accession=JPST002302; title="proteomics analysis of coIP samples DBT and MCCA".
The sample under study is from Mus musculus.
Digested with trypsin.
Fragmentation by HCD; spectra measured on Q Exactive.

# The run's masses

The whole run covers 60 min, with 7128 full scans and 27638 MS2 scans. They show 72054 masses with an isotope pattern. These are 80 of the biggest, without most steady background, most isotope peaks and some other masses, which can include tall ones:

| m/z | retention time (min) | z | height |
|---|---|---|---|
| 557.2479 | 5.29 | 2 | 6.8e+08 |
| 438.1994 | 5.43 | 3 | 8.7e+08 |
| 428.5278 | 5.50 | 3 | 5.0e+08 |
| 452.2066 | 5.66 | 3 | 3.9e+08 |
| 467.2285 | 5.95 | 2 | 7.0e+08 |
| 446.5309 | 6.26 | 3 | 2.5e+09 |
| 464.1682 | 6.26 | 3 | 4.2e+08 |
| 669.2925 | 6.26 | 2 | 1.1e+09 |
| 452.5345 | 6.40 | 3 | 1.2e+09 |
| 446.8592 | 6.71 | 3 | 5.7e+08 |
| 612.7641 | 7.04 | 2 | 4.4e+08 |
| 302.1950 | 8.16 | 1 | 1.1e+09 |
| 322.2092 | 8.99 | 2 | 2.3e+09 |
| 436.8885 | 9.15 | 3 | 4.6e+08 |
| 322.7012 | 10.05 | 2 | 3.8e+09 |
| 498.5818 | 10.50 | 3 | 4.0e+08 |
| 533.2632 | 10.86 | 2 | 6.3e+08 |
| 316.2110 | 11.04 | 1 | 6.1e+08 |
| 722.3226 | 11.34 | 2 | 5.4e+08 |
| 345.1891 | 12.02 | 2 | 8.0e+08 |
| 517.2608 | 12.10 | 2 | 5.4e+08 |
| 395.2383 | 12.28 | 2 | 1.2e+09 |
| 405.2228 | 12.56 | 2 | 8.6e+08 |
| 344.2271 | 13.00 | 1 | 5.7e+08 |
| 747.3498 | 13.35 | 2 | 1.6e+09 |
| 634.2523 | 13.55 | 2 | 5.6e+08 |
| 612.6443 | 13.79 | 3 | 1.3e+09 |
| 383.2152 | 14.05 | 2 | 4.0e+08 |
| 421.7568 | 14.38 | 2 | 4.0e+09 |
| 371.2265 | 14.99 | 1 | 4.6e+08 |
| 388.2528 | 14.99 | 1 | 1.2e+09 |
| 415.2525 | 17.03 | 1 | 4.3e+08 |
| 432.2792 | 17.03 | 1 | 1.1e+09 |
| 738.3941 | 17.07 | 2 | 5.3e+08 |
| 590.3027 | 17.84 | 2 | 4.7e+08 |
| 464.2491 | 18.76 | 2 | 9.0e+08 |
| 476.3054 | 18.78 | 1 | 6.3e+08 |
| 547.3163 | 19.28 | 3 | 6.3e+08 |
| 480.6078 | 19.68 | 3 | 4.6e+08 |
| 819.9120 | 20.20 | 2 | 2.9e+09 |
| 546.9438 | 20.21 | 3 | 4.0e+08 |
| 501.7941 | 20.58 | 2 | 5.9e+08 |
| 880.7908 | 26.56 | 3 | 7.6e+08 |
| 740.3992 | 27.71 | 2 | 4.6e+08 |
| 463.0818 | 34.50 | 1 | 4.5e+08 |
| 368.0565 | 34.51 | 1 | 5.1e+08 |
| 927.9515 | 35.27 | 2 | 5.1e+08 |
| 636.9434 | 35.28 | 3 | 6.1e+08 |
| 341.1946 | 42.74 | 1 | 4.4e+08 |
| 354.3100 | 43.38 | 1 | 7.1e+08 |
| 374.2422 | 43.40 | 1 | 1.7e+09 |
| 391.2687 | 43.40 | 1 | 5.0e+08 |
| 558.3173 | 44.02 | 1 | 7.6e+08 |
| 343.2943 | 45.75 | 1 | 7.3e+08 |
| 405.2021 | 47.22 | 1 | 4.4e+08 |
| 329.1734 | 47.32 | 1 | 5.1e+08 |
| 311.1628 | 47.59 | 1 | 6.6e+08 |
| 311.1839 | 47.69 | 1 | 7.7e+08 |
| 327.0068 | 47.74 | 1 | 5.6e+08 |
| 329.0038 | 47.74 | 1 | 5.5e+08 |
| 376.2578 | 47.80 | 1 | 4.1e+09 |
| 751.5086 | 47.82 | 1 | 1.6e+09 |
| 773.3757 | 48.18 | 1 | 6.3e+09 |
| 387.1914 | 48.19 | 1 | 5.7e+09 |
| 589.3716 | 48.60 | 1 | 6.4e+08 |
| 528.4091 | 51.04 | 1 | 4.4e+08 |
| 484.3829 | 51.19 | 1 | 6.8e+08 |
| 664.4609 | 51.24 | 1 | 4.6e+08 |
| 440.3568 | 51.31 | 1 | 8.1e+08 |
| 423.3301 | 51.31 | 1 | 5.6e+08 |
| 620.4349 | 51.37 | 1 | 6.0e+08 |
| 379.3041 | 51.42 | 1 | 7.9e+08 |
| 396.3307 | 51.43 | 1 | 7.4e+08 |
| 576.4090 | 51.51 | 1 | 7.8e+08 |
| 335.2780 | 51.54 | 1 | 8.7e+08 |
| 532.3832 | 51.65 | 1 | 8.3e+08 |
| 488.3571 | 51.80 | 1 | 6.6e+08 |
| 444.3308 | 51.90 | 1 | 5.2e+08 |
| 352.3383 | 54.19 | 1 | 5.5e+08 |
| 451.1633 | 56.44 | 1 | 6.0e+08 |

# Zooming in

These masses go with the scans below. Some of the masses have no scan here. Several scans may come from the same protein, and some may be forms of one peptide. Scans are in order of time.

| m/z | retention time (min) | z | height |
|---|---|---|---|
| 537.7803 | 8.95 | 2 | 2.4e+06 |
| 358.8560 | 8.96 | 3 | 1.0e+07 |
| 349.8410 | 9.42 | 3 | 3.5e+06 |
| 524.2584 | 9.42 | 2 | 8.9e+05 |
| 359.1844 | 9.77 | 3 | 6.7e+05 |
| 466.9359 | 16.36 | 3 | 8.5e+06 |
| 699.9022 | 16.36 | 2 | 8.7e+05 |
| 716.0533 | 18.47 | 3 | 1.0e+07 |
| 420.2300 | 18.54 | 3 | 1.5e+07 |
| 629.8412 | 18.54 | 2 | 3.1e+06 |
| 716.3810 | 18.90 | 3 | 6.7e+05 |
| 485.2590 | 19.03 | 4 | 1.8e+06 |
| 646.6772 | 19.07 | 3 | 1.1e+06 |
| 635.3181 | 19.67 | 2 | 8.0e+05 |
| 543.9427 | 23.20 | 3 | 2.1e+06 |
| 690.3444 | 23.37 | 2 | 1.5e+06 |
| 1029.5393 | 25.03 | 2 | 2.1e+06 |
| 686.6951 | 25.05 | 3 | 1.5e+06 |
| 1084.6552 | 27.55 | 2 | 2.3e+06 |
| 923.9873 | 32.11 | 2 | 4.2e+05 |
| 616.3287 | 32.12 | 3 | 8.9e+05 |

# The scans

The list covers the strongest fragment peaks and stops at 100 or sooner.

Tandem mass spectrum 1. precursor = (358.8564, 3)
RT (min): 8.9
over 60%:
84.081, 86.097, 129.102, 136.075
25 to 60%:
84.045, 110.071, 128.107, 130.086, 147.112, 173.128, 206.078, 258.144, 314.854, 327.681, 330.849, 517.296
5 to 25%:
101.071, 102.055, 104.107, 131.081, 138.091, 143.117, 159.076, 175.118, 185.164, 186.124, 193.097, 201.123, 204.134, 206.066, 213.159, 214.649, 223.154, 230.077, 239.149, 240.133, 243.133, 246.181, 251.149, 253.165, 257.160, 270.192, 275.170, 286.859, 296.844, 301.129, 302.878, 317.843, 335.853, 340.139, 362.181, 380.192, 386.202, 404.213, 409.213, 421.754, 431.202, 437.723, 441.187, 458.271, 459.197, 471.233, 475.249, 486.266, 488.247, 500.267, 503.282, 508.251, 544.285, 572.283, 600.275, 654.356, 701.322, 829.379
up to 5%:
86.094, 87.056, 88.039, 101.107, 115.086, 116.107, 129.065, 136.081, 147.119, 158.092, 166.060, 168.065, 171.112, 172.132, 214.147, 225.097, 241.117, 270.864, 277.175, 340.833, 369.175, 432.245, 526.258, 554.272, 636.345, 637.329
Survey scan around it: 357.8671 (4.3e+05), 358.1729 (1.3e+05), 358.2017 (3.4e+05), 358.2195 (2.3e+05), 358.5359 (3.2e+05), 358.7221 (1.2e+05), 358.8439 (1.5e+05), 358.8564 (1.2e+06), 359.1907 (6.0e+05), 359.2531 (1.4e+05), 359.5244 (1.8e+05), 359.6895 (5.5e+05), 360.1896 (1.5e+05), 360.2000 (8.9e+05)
Fragment assignments: 147.112 = y1 +K; 275.170 = y2 +Q; 138.091 = y2++; 404.213 = y3 +E; 517.296 = y4 +L; 654.356 = y5 +H; 327.681 = y5++; 409.213 = y6++ +Y; 437.723 = y7++ +G; 488.247 = y8++ +T; 201.123 = b2 +VT; 258.144 = b3 +G; 129.102 = y1-H2O; 130.086 = y1-NH3; 257.160 = y2-H2O; 386.202 = y3-H2O; 500.267 = y4-NH3; 636.345 = y5-H2O; 637.329 = y5-NH3; 240.133 = b3-H2O; 173.128 = a2; 131.081 = int(TG-CO); 159.076 = int(TG); 223.154 = int(HL-CO); 243.133 = int(LE); 251.149 = int(HL); 301.129 = int(YH); 362.181 = int(HLE-H2O); 380.192 = int(HLE); 459.197 = int(TGYH); 471.233 = int(GYHL); 508.251 = int(HLEQ); 84.045 = E-H2O immonium; 84.081 = K-NH3 immonium; 86.097 = L/I immonium; 101.071 = Q immonium; 101.107 = K immonium; 102.055 = E immonium; 110.071 = H immonium; 136.075 = Y immonium
First choice: VTGYHLEQK 0.99
Protein: Titin (Ttn, A2ASS6)

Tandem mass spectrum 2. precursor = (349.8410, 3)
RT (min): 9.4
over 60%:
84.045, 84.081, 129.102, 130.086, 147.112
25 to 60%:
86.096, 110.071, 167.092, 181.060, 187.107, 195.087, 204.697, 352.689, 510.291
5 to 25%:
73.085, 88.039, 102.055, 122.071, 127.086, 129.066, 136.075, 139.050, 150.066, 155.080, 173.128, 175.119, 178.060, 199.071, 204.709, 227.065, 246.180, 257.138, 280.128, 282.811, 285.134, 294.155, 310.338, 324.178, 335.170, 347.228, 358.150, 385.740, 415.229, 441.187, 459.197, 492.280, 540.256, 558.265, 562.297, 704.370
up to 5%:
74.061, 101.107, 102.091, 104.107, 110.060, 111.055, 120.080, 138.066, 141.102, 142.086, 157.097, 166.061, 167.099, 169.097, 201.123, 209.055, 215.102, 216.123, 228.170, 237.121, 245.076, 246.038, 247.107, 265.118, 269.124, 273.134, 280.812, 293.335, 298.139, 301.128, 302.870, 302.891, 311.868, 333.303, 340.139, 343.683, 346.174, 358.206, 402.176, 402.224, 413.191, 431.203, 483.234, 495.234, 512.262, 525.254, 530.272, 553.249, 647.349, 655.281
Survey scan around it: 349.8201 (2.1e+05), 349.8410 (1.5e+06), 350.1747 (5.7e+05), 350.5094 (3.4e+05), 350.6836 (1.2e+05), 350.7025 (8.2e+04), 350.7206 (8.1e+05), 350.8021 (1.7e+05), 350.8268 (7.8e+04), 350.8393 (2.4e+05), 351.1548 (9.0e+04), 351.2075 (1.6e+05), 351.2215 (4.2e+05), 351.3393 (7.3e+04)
Fragment assignments: 147.112 = y1 +K; 74.061 = y1++; 246.180 = y2 +V; 347.228 = y3 +T; 510.291 = y4 +Y; 647.349 = y5 +H; 324.178 = y5++; 704.370 = y6 +G; 352.689 = y6++; 402.224 = y7++ +V; 245.076 = b2 +ED; 129.102 = y1-H2O; 130.086 = y1-NH3; 228.170 = y2-H2O; 492.280 = y4-H2O; 343.683 = y6-H2O++; 227.065 = b2-H2O; 102.055 = a1; 294.155 = int(VGH); 358.150 = int(GHY); 402.176 = int(HYT); 459.197 = int(GHYT); 84.045 = E-H2O immonium; 84.081 = K-NH3 immonium; 88.039 = D immonium; 101.107 = K immonium; 110.071 = H immonium; 136.075 = Y immonium
First choice: EDVGHYTVK 0.99
Protein: Titin (Ttn, A2ASS6)

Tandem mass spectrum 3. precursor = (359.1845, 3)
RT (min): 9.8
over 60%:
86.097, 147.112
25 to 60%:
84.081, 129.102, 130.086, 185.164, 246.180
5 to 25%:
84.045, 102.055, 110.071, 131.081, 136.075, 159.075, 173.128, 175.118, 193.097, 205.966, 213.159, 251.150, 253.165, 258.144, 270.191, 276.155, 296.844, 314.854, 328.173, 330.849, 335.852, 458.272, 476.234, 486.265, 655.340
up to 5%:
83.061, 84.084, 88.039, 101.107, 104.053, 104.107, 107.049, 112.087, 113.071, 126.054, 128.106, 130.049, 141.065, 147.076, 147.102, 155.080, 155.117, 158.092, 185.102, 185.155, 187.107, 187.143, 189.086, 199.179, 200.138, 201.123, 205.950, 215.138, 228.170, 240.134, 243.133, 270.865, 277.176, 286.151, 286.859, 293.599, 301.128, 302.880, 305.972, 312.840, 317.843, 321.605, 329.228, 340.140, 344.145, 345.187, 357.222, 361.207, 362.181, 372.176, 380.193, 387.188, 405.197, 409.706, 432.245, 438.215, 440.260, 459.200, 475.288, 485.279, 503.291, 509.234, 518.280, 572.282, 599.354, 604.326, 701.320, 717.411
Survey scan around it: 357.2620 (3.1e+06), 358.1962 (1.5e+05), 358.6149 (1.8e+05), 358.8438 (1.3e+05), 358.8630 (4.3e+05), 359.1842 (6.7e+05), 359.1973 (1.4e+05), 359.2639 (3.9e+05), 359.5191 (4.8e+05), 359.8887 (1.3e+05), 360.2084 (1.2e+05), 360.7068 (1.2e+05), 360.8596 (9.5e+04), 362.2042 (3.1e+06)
Relative to scan 1, this peptide measures about 0.98 Da heavier. Shared peaks include that scan's b2, b3 and y1. Shifted by that mass, divided by the ion's charge: that scan's y2 to 276.155, y3 to 405.197, y4 to 518.280, y5 to 655.340, y5++ to 328.173.
Fragment assignments: 147.112 = y1 +K; 276.155 = y2 +Q[Deamidated]; 405.197 = y3 +E; 518.280 = y4 +L; 655.340 = y5 +H; 328.173 = y5++; 409.706 = y6++ +Y; 438.215 = y7++ +G; 201.123 = b2 +VT; 258.144 = b3 +G; 129.102 = y1-H2O; 130.086 = y1-NH3; 387.188 = y3-H2O; 240.134 = b3-H2O; 173.128 = a2; 362.181 = int(HLE-H2O); 372.176 = int(LEQ[Deamidated]); 380.193 = int(HLE); 459.200 = int(TGYH); 509.234 = int(HLEQ[Deamidated]); 84.045 = E-H2O immonium; 84.081 = K-NH3 immonium; 86.097 = L/I immonium; 101.107 = K immonium; 102.055 = E immonium; 110.071 = H immonium; 136.075 = Y immonium
First choice: VTGYHLEQ[Deamidated]K 0.99
Protein: Titin (Ttn, A2ASS6)

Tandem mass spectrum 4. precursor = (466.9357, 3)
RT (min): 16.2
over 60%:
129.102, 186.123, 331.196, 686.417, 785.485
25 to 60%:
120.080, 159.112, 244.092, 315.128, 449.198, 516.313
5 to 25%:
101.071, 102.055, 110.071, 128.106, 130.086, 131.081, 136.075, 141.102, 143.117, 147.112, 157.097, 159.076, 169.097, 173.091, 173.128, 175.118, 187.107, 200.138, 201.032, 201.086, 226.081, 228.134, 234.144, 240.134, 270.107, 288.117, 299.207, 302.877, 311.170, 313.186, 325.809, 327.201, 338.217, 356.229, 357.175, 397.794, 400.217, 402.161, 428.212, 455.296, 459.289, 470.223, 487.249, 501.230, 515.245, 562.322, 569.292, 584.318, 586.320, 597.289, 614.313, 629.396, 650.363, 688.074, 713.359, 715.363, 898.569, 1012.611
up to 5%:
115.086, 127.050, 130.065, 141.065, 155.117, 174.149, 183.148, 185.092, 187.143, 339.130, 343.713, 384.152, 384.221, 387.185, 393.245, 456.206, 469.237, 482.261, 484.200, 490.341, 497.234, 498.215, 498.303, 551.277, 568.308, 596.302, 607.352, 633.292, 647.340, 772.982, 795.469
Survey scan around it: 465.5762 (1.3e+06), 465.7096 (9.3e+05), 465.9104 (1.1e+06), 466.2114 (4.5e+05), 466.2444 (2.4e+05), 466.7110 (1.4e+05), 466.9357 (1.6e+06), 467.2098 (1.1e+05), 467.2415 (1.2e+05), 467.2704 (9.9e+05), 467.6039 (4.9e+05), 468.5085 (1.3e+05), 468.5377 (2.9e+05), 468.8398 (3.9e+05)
Fragment assignments: 147.112 = y1 +K; 234.144 = y2 +S; 331.196 = y3 +P; 459.289 = y4 +K; 516.313 = y5 +G; 629.396 = y6 +I; 686.417 = y7 +G; 343.713 = y7++; 785.485 = y8 +V; 393.245 = y8++; 898.569 = y9 +I; 1012.611 = y10 +N; 650.363 = y13++ +SAE; 187.107 = b2 +VS; 387.185 = b4 +AE; 501.230 = b5 +N; 614.313 = b6 +I; 129.102 = y1-H2O; 130.086 = y1-NH3; 313.186 = y3-H2O; 157.097 = y3-H2O++; 498.303 = y5-H2O; 562.322 = y11-H2O++; 169.097 = b2-H2O; 240.134 = b3-H2O; 484.200 = b5-NH3; 596.302 = b6-H2O; 597.289 = b6-NH3; 159.112 = a2; 586.320 = a6; 228.134 = int(GIG); 270.107 = int(SAE-H2O); 288.117 = int(SAE); 299.207 = int(IGK); 315.128 = int(AEN); 327.201 = int(NIV); 356.229 = int(GIGK); 357.175 = int(ENI); 384.221 = int(NIVG); 402.161 = int(SAEN); 428.212 = int(AENI); 102.055 = E immonium
First choice: VSAENIVGIGKPSK 0.99
Protein: Titin (Ttn, A2ASS6)

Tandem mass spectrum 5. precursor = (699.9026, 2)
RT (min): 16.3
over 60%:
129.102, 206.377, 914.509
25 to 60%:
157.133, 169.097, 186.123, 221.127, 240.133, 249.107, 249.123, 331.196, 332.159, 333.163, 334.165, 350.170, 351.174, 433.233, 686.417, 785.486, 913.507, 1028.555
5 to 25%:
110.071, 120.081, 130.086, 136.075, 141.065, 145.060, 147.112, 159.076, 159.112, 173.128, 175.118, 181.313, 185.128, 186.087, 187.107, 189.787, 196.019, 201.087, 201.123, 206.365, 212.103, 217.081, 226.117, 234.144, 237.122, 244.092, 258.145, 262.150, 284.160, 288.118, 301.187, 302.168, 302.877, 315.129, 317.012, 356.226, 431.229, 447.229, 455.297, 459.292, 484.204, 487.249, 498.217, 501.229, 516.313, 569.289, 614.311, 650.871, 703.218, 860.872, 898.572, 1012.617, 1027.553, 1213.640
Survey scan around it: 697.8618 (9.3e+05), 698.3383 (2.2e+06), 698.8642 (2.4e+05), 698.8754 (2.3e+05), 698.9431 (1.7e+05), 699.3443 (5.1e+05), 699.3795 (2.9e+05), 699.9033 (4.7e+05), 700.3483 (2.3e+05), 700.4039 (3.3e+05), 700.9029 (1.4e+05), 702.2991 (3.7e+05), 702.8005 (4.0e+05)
Same neutral mass as scan 4, at another charge and at about the same time. Recurring here: that scan's y2, y3, y4, y5, y7, y8, y9 and y10.
Fragment assignments: 147.112 = y1 +K; 234.144 = y2 +S; 331.196 = y3 +P; 459.292 = y4 +K; 516.313 = y5 +G; 686.417 = y7 +GI; 785.486 = y8 +V; 898.572 = y9 +I; 1012.617 = y10 +N; 187.107 = b2 +VS; 258.145 = b3 +A; 501.229 = b5 +EN; 614.311 = b6 +I; 129.102 = y1-H2O; 130.086 = y1-NH3; 169.097 = b2-H2O; 240.133 = b3-H2O; 484.204 = b5-NH3; 159.112 = a2; 288.118 = int(SAE); 315.129 = int(AEN); 356.226 = int(GIGK)
First choice: VSAENIVGIGKPSK 0.99
Protein: Titin (Ttn, A2ASS6)

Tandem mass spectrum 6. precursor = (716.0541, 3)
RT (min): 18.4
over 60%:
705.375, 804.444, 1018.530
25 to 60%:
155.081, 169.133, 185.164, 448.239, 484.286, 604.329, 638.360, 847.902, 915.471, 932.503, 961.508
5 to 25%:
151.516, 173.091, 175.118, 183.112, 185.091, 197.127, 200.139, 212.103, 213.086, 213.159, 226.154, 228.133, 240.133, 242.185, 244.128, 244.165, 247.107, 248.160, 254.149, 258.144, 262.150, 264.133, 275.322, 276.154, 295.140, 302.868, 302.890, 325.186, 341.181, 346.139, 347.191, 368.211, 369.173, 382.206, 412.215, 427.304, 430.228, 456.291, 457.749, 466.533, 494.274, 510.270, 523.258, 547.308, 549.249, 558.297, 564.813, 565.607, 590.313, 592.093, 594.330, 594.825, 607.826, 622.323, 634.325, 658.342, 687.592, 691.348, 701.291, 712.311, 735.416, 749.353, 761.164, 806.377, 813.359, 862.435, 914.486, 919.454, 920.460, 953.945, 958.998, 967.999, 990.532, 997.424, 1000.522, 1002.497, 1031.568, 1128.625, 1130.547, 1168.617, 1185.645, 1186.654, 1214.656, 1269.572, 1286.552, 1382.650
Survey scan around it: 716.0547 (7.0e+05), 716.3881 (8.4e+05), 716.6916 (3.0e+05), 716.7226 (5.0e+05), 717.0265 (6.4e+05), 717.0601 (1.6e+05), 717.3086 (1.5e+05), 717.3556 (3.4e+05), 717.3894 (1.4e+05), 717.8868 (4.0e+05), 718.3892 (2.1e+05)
Fragment assignments: 276.154 = y2 +EK; 347.191 = y3 +A; 448.239 = y4 +T; 547.308 = y5 +V; 604.329 = y6 +G; 705.375 = y7 +T; 804.444 = y8 +V; 932.503 = y9 +Q; 1031.568 = y10 +V; 1128.625 = y11 +P; 564.813 = y11++; 1185.645 = y12 +G; 213.159 = b2 +VL; 484.286 = b4 +DR; 638.360 = b6 +PG; 735.416 = b7 +P; 368.211 = b7++; 961.508 = b9 +PE; 1018.530 = b10 +G; 558.297 = b11++ +P; 1214.656 = b12 +V; 607.826 = b12++; 1000.522 = b20++; 258.144 = y2-H2O; 430.228 = y4-H2O; 914.486 = y9-H2O; 915.471 = y9-NH3; 457.749 = y9-H2O++; 1168.617 = y12-NH3; 185.164 = a2; 456.291 = a4; 990.532 = a10; 1186.654 = a12; 155.081 = int(PG); 169.133 = int(PV-CO); 173.091 = int(TA); 197.127 = int(PV); 200.139 = int(VQ-CO); 228.133 = int(VQ); 254.149 = int(GPV); 325.186 = int(PVQ); 382.206 = int(GPVQ)
First choice: VLDRPGPPEGPVQVTGVTAEK 0.99
Protein: Titin (Ttn, A2ASS6)

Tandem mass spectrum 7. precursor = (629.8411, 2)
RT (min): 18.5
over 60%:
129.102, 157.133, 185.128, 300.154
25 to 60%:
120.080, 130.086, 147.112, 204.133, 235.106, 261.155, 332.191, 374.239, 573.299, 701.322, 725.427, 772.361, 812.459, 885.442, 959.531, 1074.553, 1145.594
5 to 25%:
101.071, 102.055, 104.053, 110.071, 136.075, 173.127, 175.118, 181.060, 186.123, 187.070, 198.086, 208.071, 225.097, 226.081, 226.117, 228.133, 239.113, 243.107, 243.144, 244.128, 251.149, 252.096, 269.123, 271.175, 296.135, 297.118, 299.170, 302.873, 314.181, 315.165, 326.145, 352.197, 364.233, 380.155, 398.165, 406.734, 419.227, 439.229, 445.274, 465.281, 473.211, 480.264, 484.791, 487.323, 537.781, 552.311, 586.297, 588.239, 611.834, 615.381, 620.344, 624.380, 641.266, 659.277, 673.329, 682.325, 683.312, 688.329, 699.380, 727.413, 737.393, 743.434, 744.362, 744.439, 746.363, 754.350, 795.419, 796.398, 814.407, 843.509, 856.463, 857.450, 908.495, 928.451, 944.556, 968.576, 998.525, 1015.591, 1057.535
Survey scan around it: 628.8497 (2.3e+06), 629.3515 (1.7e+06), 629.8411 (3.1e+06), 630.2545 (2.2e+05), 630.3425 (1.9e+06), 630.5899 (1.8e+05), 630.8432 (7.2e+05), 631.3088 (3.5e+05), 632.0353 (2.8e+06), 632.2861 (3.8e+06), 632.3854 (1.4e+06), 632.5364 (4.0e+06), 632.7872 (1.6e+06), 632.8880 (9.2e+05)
Fragment assignments: 147.112 = y1 +K; 261.155 = y2 +N; 374.239 = y3 +I; 487.323 = y4 +L; 624.380 = y5 +H; 725.427 = y6 +T; 812.459 = y7 +S; 406.734 = y7++; 959.531 = y8 +F; 480.264 = y8++; 1074.553 = y9 +D; 537.781 = y9++; 1145.594 = y10 +A; 573.299 = y10++; 185.128 = b2 +IA; 300.154 = b3 +D; 772.361 = b7; 885.442 = b8 +L; 998.525 = b9 +I; 129.102 = y1-H2O; 130.086 = y1-NH3; 243.144 = y2-H2O; 244.128 = y2-NH3; 1057.535 = y9-NH3; 754.350 = b7-H2O; 157.133 = a2; 744.362 = a7; 857.450 = a8; 187.070 = int(AD); 228.133 = int(IN); 235.106 = int(FS); 239.113 = int(TH); 251.149 = int(HL); 326.145 = int(STH); 352.197 = int(THL); 364.233 = int(HLI); 439.229 = int(STHL); 465.281 = int(THLI); 473.211 = int(FSTH); 110.071 = H immonium; 120.080 = F immonium
First choice: IADFSTHLINK 0.99
Protein: Titin (Ttn, A2ASS6)

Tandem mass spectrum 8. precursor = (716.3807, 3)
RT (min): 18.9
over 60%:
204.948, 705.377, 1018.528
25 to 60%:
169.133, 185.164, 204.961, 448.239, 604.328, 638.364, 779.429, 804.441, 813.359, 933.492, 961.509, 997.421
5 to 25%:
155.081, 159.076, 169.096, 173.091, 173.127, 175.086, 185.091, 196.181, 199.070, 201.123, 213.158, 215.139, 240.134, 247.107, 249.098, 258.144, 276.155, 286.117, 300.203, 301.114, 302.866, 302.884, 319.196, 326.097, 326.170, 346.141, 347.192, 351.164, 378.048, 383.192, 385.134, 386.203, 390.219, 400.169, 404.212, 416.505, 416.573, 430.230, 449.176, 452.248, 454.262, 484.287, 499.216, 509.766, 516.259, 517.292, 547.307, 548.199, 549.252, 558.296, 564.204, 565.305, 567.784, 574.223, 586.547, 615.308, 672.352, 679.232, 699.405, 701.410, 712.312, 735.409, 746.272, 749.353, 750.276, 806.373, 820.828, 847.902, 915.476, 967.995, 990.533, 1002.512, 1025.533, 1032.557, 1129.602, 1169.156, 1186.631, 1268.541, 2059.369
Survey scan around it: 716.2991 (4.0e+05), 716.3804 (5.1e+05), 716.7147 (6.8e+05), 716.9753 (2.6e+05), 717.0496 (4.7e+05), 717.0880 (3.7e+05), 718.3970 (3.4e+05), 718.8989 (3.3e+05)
Compared with scan 6, this peptide measures about 0.98 Da heavier. Shared peaks include that scan's b11++, y2, y3, y4, y5, y6, y7 and y8. Shifted by that mass, divided by the ion's charge: that scan's y9 to 933.492, y10 to 1032.557, y11 to 1129.602, y11++ to 565.305, y12 to 1186.631.
Fragment assignments: 276.155 = y2 +EK; 347.192 = y3 +A; 448.239 = y4 +T; 547.307 = y5 +V; 604.328 = y6 +G; 705.377 = y7 +T; 804.441 = y8 +V; 933.492 = y9 +Q[Deamidated]; 1032.557 = y10 +V; 1129.602 = y11 +P; 565.305 = y11++; 1186.631 = y12 +G; 967.995 = y19++; 213.158 = b2 +VL; 484.287 = b4 +DR; 638.364 = b6 +PG; 735.409 = b7 +P; 961.509 = b9 +PE; 1018.528 = b10 +G; 509.766 = b10++; 558.296 = b11++ +P; 672.352 = b13++ +VQ[Deamidated]; 258.144 = y2-H2O; 430.230 = y4-H2O; 915.476 = y9-H2O; 185.164 = a2; 990.533 = a10; 155.081 = int(PG); 159.076 = int(TG); 173.091 = int(TA); 173.127 = int(VT-CO); 201.123 = int(VT); 326.170 = int(PVQ[Deamidated]); 383.192 = int(EGPV)
First choice: VLDRPGPPEGPVQ[Deamidated]VTGVTAEK 0.99
Protein: Titin (Ttn, A2ASS6)

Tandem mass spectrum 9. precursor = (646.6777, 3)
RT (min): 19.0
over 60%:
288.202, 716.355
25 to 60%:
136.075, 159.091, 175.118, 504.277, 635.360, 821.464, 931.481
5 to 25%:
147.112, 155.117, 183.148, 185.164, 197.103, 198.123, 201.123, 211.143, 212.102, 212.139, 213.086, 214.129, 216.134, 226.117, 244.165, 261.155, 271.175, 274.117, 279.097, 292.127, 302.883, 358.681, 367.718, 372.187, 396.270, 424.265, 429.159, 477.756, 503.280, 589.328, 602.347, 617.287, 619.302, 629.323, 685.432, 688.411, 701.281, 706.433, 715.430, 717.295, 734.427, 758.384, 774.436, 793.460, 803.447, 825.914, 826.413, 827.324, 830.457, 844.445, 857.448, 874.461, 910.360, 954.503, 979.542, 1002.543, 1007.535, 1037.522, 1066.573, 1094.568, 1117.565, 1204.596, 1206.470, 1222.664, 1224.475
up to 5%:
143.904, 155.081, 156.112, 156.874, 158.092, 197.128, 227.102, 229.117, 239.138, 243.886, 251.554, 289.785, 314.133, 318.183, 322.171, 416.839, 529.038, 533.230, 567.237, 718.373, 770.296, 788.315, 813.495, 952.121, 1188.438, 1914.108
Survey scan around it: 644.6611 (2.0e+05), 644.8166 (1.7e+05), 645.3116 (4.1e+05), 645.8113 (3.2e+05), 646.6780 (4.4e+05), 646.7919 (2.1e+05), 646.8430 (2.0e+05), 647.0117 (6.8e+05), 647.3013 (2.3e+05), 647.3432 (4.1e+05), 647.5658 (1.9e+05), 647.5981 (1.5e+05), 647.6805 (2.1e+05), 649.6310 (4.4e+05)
Fragment assignments: 175.118 = y1 +R; 288.202 = y2 +L; 504.277 = y4 +TD; 619.302 = y5 +D; 716.355 = y6 +P; 358.681 = y6++; 844.445 = y7 +K; 931.481 = y8 +S; 1117.565 = y9 +W; 1204.596 = y10 +S; 214.129 = b2 +GR; 424.265 = b4 +PI; 635.360 = b6 +PN; 318.183 = b6++; 734.427 = b7 +V; 367.718 = b7++; 821.464 = b8 +S; 1007.535 = b9 +W; 1094.568 = b10 +S; 1222.664 = b11 +K; 825.914 = b15++; 158.092 = y1-NH3; 271.175 = y2-NH3; 197.103 = b2-NH3; 803.447 = b8-H2O; 396.270 = a4; 706.433 = a7; 793.460 = a8; 979.542 = a9; 1066.573 = a10; 183.148 = int(PI-CO); 198.123 = int(SK-H2O); 201.123 = int(DL-CO); 211.143 = int(PI); 212.102 = int(PN); 213.086 = int(PD); 216.134 = int(SK); 229.117 = int(DL); 274.117 = int(SW); 314.133 = int(PDT); 429.159 = int(PDTD); 159.091 = W immonium; 826.413 = b15++ isotope
First choice: GRPIPNVSWSKPDTDLR 0.99
Protein: Titin (Ttn, A2ASS6)

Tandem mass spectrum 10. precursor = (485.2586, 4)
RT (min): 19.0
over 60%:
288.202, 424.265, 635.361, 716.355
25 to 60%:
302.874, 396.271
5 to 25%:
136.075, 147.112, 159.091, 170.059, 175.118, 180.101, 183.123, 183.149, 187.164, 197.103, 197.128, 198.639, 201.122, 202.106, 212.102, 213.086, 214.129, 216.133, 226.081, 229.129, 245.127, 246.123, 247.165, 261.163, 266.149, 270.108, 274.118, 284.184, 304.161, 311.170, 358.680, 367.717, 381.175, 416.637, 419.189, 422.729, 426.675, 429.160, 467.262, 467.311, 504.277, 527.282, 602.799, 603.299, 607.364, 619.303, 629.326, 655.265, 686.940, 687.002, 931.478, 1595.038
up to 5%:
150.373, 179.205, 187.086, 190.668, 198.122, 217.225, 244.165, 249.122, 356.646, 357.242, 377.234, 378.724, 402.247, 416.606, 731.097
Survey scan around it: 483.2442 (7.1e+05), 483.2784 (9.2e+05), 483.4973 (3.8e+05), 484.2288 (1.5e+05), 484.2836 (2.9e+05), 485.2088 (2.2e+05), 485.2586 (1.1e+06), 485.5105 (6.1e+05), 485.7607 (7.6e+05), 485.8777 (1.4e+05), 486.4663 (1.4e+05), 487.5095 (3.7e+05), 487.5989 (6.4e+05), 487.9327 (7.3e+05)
The same neutral mass as scan 9, in a different charge state and at about the same time. The peaks in common include scan 9's b7++, y1, y2, y4, y5, y6, y6++ and y8.
Fragment assignments: 175.118 = y1 +R; 288.202 = y2 +L; 504.277 = y4 +TD; 619.303 = y5 +D; 716.355 = y6 +P; 358.680 = y6++; 422.729 = y7++ +K; 931.478 = y8 +S; 602.799 = y10++ +SW; 214.129 = b2 +GR; 424.265 = b4 +PI; 261.163 = b5++ +P; 635.361 = b6 +N; 367.717 = b7++ +V; 197.103 = b2-NH3; 396.271 = a4; 607.364 = a6; 198.122 = int(SK-H2O); 212.102 = int(PN); 213.086 = int(PD); 216.133 = int(SK); 246.123 = int(SW-CO); 274.118 = int(SW); 311.170 = int(PNV); 429.160 = int(PDTD); 159.091 = W immonium; 603.299 = y10++ isotope
First choice: GRPIPNVSWSKPDTDLR 0.99
Protein: Titin (Ttn, A2ASS6)

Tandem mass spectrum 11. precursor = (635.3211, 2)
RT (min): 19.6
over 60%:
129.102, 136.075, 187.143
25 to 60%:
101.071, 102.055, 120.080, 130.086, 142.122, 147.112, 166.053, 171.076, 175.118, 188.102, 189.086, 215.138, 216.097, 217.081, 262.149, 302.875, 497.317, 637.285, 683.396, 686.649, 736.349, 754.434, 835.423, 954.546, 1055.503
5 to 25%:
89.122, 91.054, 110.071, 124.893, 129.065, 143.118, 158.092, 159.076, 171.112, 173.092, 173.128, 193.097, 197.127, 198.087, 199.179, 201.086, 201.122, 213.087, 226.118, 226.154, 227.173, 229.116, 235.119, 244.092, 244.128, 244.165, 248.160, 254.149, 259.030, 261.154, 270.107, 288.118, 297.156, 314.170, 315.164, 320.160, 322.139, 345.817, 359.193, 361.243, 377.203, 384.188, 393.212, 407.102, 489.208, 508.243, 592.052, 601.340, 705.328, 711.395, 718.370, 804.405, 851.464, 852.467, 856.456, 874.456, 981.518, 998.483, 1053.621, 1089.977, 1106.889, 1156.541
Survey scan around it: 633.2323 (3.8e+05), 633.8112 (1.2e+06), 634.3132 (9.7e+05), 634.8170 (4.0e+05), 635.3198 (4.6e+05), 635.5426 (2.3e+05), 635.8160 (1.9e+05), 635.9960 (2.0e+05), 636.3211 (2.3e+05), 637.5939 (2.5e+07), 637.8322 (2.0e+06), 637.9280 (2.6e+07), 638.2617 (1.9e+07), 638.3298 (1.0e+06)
Fragment assignments: 147.112 = y1 +K; 248.160 = y2 +T; 377.203 = y3 +Q[Deamidated]; 508.243 = y4 +M; 637.285 = y5 +E; 736.349 = y6 +V; 835.423 = y7 +V; 998.483 = y8 +Y; 1055.503 = y9 +G; 1156.541 = y10 +T; 215.138 = b2 +IT; 129.102 = y1-H2O; 130.086 = y1-NH3; 359.193 = y3-H2O; 197.127 = b2-H2O; 254.149 = b3-H2O; 187.143 = a2; 244.165 = a3; 320.160 = int(GYV); 322.139 = int(TGY); 102.055 = E immonium; 136.075 = Y immonium
First choice: ITGYVVEMQ[Deamidated]TK 0.99
Protein: Titin (Ttn, A2ASS6)

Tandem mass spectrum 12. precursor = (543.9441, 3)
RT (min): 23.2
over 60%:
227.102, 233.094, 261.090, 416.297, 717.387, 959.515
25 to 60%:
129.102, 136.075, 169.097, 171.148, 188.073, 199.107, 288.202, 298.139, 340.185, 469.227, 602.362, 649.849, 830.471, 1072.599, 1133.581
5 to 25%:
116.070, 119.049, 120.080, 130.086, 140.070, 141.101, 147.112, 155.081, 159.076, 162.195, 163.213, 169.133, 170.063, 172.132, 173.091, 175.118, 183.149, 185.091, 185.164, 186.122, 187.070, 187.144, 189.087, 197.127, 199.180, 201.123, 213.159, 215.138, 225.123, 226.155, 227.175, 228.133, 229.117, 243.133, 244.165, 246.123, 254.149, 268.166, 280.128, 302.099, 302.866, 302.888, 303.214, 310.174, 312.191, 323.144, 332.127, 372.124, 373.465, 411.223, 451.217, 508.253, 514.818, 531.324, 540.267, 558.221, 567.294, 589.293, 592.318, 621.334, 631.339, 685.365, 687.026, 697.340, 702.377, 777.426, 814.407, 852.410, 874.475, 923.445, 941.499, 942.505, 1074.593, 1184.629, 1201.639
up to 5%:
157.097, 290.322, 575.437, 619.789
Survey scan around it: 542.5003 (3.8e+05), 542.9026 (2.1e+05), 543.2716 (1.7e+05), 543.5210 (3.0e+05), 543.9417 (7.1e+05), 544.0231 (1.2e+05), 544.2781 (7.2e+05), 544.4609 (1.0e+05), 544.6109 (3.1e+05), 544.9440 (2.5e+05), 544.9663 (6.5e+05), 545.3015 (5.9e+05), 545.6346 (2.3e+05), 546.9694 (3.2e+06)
Fragment assignments: 147.112 = y1 +K; 303.214 = y2 +R; 416.297 = y3 +L; 531.324 = y4 +D; 602.362 = y5 +A; 717.387 = y6 +D; 830.471 = y7 +L; 959.515 = y8 +E; 1072.599 = y9 +I; 1201.639 = y10 +E; 649.849 = y11++ +P; 685.365 = y12++ +A; 261.090 = b2 +ME; 332.127 = b3 +A; 558.221 = b5 +PE; 129.102 = y1-H2O; 130.086 = y1-NH3; 941.499 = y8-H2O; 592.318 = y10-H2O++; 233.094 = a2; 280.128 = int(EAP-H2O); 298.139 = int(EAP); 302.099 = int(DAD); 340.185 = int(PEI); 411.223 = int(APEI); 469.227 = int(PEIE); 697.340 = int(PEIELD)
First choice: MEAPEIELDADLRK 0.99
Protein: Titin (Ttn, A2ASS6)

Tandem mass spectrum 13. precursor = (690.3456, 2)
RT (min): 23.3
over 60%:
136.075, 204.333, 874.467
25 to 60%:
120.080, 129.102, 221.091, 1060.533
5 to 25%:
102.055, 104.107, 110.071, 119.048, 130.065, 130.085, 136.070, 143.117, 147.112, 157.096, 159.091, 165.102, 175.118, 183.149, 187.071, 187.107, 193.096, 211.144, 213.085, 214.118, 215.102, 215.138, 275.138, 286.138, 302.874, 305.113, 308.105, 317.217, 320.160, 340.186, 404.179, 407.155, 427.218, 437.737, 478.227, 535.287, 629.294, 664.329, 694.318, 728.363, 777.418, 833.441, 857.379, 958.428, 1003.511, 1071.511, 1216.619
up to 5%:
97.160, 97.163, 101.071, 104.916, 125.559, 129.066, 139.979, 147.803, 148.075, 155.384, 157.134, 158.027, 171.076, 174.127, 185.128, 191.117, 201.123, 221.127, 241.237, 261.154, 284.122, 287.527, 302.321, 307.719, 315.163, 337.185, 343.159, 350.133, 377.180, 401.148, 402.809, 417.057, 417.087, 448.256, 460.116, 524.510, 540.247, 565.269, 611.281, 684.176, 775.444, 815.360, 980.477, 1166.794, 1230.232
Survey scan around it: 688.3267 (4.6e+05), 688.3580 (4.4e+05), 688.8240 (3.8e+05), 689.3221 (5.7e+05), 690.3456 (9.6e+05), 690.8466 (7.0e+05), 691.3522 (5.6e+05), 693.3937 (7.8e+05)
Fragment assignments: 147.112 = y1 +K; 317.217 = y3 +AV; 448.256 = y4 +M; 535.287 = y5 +S; 664.329 = y6 +E; 777.418 = y7 +L; 874.467 = y8 +P; 437.737 = y8++; 1003.511 = y9 +E; 1060.533 = y10 +G; 1216.619 = y12 +GV; 221.091 = b2 +YG; 320.160 = b3 +V; 377.180 = b4 +G; 129.102 = y1-H2O; 130.085 = y1-NH3; 193.096 = a2; 214.118 = int(GVG); 284.122 = int(GEP); 286.138 = int(VGE); 340.186 = int(EPL); 343.159 = int(GVGE); 427.218 = int(PLES); 629.294 = int(PLESMA); 102.055 = E immonium; 136.075 = Y immonium
First choice: YGVGEPLESMAVK 0.99
Protein: Titin (Ttn, A2ASS6)

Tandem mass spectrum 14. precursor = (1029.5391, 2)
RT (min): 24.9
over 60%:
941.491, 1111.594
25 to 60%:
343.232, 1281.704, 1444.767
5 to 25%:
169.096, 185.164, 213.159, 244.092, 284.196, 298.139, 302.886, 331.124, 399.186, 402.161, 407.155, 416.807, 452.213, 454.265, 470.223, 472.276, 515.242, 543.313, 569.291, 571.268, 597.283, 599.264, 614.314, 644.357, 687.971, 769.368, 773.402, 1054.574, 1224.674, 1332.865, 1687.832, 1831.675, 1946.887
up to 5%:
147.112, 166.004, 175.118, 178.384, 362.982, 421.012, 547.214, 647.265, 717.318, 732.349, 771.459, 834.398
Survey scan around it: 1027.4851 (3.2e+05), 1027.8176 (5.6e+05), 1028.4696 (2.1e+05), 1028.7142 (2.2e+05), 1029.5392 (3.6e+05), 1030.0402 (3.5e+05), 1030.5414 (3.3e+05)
Fragment assignments: 147.112 = y1 +K; 343.232 = y3 +PV; 472.276 = y4 +E; 543.313 = y5 +A; 644.357 = y6 +T; 773.402 = y7 +E; 941.491 = y9 +PA; 1054.574 = y10 +L; 1111.594 = y11 +G; 1224.674 = y12 +I; 1281.704 = y13 +G; 1444.767 = y14 +Y; 1687.832 = y16 +NE; 213.159 = b2 +VL; 284.196 = b3 +A; 614.314 = b6 +SNE; 834.398 = b8 +YG; 454.265 = y4-H2O; 597.283 = b6-NH3; 185.164 = a2; 169.096 = int(PA); 244.092 = int(NE); 298.139 = int(PAE); 331.124 = int(SNE); 399.186 = int(PAET); 402.161 = int(ASNE); 407.155 = int(NEY); 470.223 = int(PAETA); 599.264 = int(PAETAE)
First choice: VLASNEYGIGLPAETAEPVK 0.99
Protein: Titin (Ttn, A2ASS6)

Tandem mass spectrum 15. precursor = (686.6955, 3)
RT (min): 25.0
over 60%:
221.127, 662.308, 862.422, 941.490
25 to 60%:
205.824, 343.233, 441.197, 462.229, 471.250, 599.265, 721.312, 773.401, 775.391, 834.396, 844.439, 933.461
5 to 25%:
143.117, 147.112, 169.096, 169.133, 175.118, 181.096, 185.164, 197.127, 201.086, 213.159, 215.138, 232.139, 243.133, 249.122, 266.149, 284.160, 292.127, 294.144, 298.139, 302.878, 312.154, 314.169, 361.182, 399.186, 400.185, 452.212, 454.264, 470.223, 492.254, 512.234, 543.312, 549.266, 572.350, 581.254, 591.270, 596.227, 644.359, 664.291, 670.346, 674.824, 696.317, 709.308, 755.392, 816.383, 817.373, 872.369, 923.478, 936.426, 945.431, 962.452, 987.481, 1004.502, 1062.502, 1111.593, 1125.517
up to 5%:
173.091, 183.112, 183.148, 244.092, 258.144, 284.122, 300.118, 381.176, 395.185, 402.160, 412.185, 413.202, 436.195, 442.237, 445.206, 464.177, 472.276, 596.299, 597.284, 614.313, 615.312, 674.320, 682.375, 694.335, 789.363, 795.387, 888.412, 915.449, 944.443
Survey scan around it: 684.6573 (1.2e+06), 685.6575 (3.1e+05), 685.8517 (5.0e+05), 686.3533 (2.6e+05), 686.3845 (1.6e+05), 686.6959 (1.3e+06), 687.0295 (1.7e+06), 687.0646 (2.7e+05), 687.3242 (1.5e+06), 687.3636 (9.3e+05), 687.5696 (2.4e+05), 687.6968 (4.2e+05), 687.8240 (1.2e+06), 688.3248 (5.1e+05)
Same neutral mass as scan 14, in a different charge state and at about the same time. The peaks in common include scan 14's y1, y3, y4, y5, y6, y7, y9 and y11.
Fragment assignments: 147.112 = y1 +K; 343.233 = y3 +PV; 472.276 = y4 +E; 543.312 = y5 +A; 644.359 = y6 +T; 773.401 = y7 +E; 844.439 = y8 +A; 941.490 = y9 +P; 471.250 = y9++; 1111.593 = y11 +GL; 213.159 = b2 +VL; 614.313 = b6; 834.396 = b8 +YG; 1004.502 = b10 +IG; 454.264 = y4-H2O; 314.169 = y6-NH3++; 755.392 = y7-H2O; 596.299 = b6-H2O; 597.284 = b6-NH3; 816.383 = b8-H2O; 817.373 = b8-NH3; 987.481 = b10-NH3; 185.164 = a2; 298.139 = int(PAE); 399.186 = int(PAET); 402.160 = int(ASNE); 464.177 = int(NEYG); 470.223 = int(PAETA); 599.265 = int(PAETAE)
First choice: VLASNEYGIGLPAETAEPVK 0.99
Protein: Titin (Ttn, A2ASS6)

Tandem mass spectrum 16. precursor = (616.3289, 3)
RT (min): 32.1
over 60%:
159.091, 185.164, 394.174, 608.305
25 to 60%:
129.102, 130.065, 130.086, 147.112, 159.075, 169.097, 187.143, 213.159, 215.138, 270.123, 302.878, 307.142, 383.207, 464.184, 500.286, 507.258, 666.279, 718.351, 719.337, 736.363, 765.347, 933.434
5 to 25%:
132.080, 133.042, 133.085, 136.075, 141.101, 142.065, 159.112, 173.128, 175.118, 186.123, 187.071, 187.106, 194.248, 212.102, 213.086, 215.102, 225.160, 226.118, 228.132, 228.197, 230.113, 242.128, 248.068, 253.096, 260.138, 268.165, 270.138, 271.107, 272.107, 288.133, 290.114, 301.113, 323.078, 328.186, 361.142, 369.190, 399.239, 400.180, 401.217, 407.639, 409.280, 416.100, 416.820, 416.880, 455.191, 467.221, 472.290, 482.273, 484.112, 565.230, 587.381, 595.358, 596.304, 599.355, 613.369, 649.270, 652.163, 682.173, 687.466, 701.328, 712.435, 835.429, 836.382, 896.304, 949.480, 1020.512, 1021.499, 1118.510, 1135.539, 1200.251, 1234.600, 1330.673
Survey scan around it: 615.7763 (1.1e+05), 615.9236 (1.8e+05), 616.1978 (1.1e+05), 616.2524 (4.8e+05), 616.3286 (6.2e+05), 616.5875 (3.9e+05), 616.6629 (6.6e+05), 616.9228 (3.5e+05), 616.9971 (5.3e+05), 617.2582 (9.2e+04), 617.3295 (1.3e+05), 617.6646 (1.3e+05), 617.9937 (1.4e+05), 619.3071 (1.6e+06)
Fragment assignments: 147.112 = y1 +K; 307.142 = y2 +C[Carbamidomethyl]; 394.174 = y3 +S; 507.258 = y4 +L; 608.305 = y5 +T; 736.363 = y6 +Q; 835.429 = y7 +V; 949.480 = y8 +N; 1020.512 = y9 +A; 1135.539 = y10 +D; 1234.600 = y11 +V; 213.159 = b2 +LV; 399.239 = b3 +W; 500.286 = b4 +T; 613.369 = b5 +L; 712.435 = b6 +V; 129.102 = y1-H2O; 130.086 = y1-NH3; 290.114 = y2-NH3; 718.351 = y6-H2O; 719.337 = y6-NH3; 1118.510 = y10-NH3; 1330.673 = y12-NH3; 482.273 = b4-H2O; 595.358 = b5-H2O; 185.164 = a2; 472.290 = a4; 159.075 = int(DA-CO); 187.071 = int(DA); 187.106 = int(VD-CO); 187.143 = int(TL-CO); 212.102 = int(QT-H2O); 215.102 = int(VD); 215.138 = int(TL); 228.132 = int(VQ); 230.113 = int(QT); 248.068 = int(SC[Carbamidomethyl]); 260.138 = int(WT-CO); 270.123 = int(WT-H2O); 288.133 = int(WT); 301.113 = int(DAN); 328.186 = int(LVD); 383.207 = int(WTL-H2O); 400.180 = int(VDAN); 401.217 = int(WTL); 133.042 = C(cam) immonium; 159.091 = W immonium
First choice: LVWTLVDANVQTLSC[Carbamidomethyl]K 0.99
Protein: Titin (Ttn, A2ASS6)

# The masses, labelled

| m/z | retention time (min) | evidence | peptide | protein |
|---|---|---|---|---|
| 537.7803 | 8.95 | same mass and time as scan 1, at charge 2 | VTGYHLEQK | Ttn |
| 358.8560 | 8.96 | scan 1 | VTGYHLEQK | Ttn |
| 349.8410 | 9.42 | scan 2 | EDVGHYTVK | Ttn |
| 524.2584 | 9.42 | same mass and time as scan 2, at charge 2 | EDVGHYTVK | Ttn |
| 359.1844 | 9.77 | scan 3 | VTGYHLEQ[Deamidated]K | Ttn |
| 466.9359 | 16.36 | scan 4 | VSAENIVGIGKPSK | Ttn |
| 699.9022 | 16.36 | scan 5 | VSAENIVGIGKPSK | Ttn |
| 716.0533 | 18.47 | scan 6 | VLDRPGPPEGPVQVTGVTAEK | Ttn |
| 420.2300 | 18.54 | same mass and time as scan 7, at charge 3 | IADFSTHLINK | Ttn |
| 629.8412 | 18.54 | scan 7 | IADFSTHLINK | Ttn |
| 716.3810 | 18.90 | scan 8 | VLDRPGPPEGPVQ[Deamidated]VTGVTAEK | Ttn |
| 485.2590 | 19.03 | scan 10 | GRPIPNVSWSKPDTDLR | Ttn |
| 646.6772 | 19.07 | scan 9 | GRPIPNVSWSKPDTDLR | Ttn |
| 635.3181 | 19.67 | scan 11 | ITGYVVEMQ[Deamidated]TK | Ttn |
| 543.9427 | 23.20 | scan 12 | MEAPEIELDADLRK | Ttn |
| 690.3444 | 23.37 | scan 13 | YGVGEPLESMAVK | Ttn |
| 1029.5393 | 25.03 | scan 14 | VLASNEYGIGLPAETAEPVK | Ttn |
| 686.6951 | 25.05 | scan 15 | VLASNEYGIGLPAETAEPVK | Ttn |
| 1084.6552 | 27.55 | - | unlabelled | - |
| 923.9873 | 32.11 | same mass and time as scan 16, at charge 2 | LVWTLVDANVQTLSC[Carbamidomethyl]K | Ttn |
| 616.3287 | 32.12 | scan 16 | LVWTLVDANVQTLSC[Carbamidomethyl]K | Ttn |

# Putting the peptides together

- Scans 1, 2, 3, 4, 5, 6, 7, 8, 9, 10, 11, 12, 13, 14, 15 and 16: 11 peptides of Titin (Ttn, A2ASS6). These scans cover residues 23301-23311, 24002-24010, 24204-24217, 24471-24486, 25504-25524, 26325-26333, 26891-26904, 27061-27080, 27116-27126, 27752-27764 and 28001-28017 of its 35213 residues.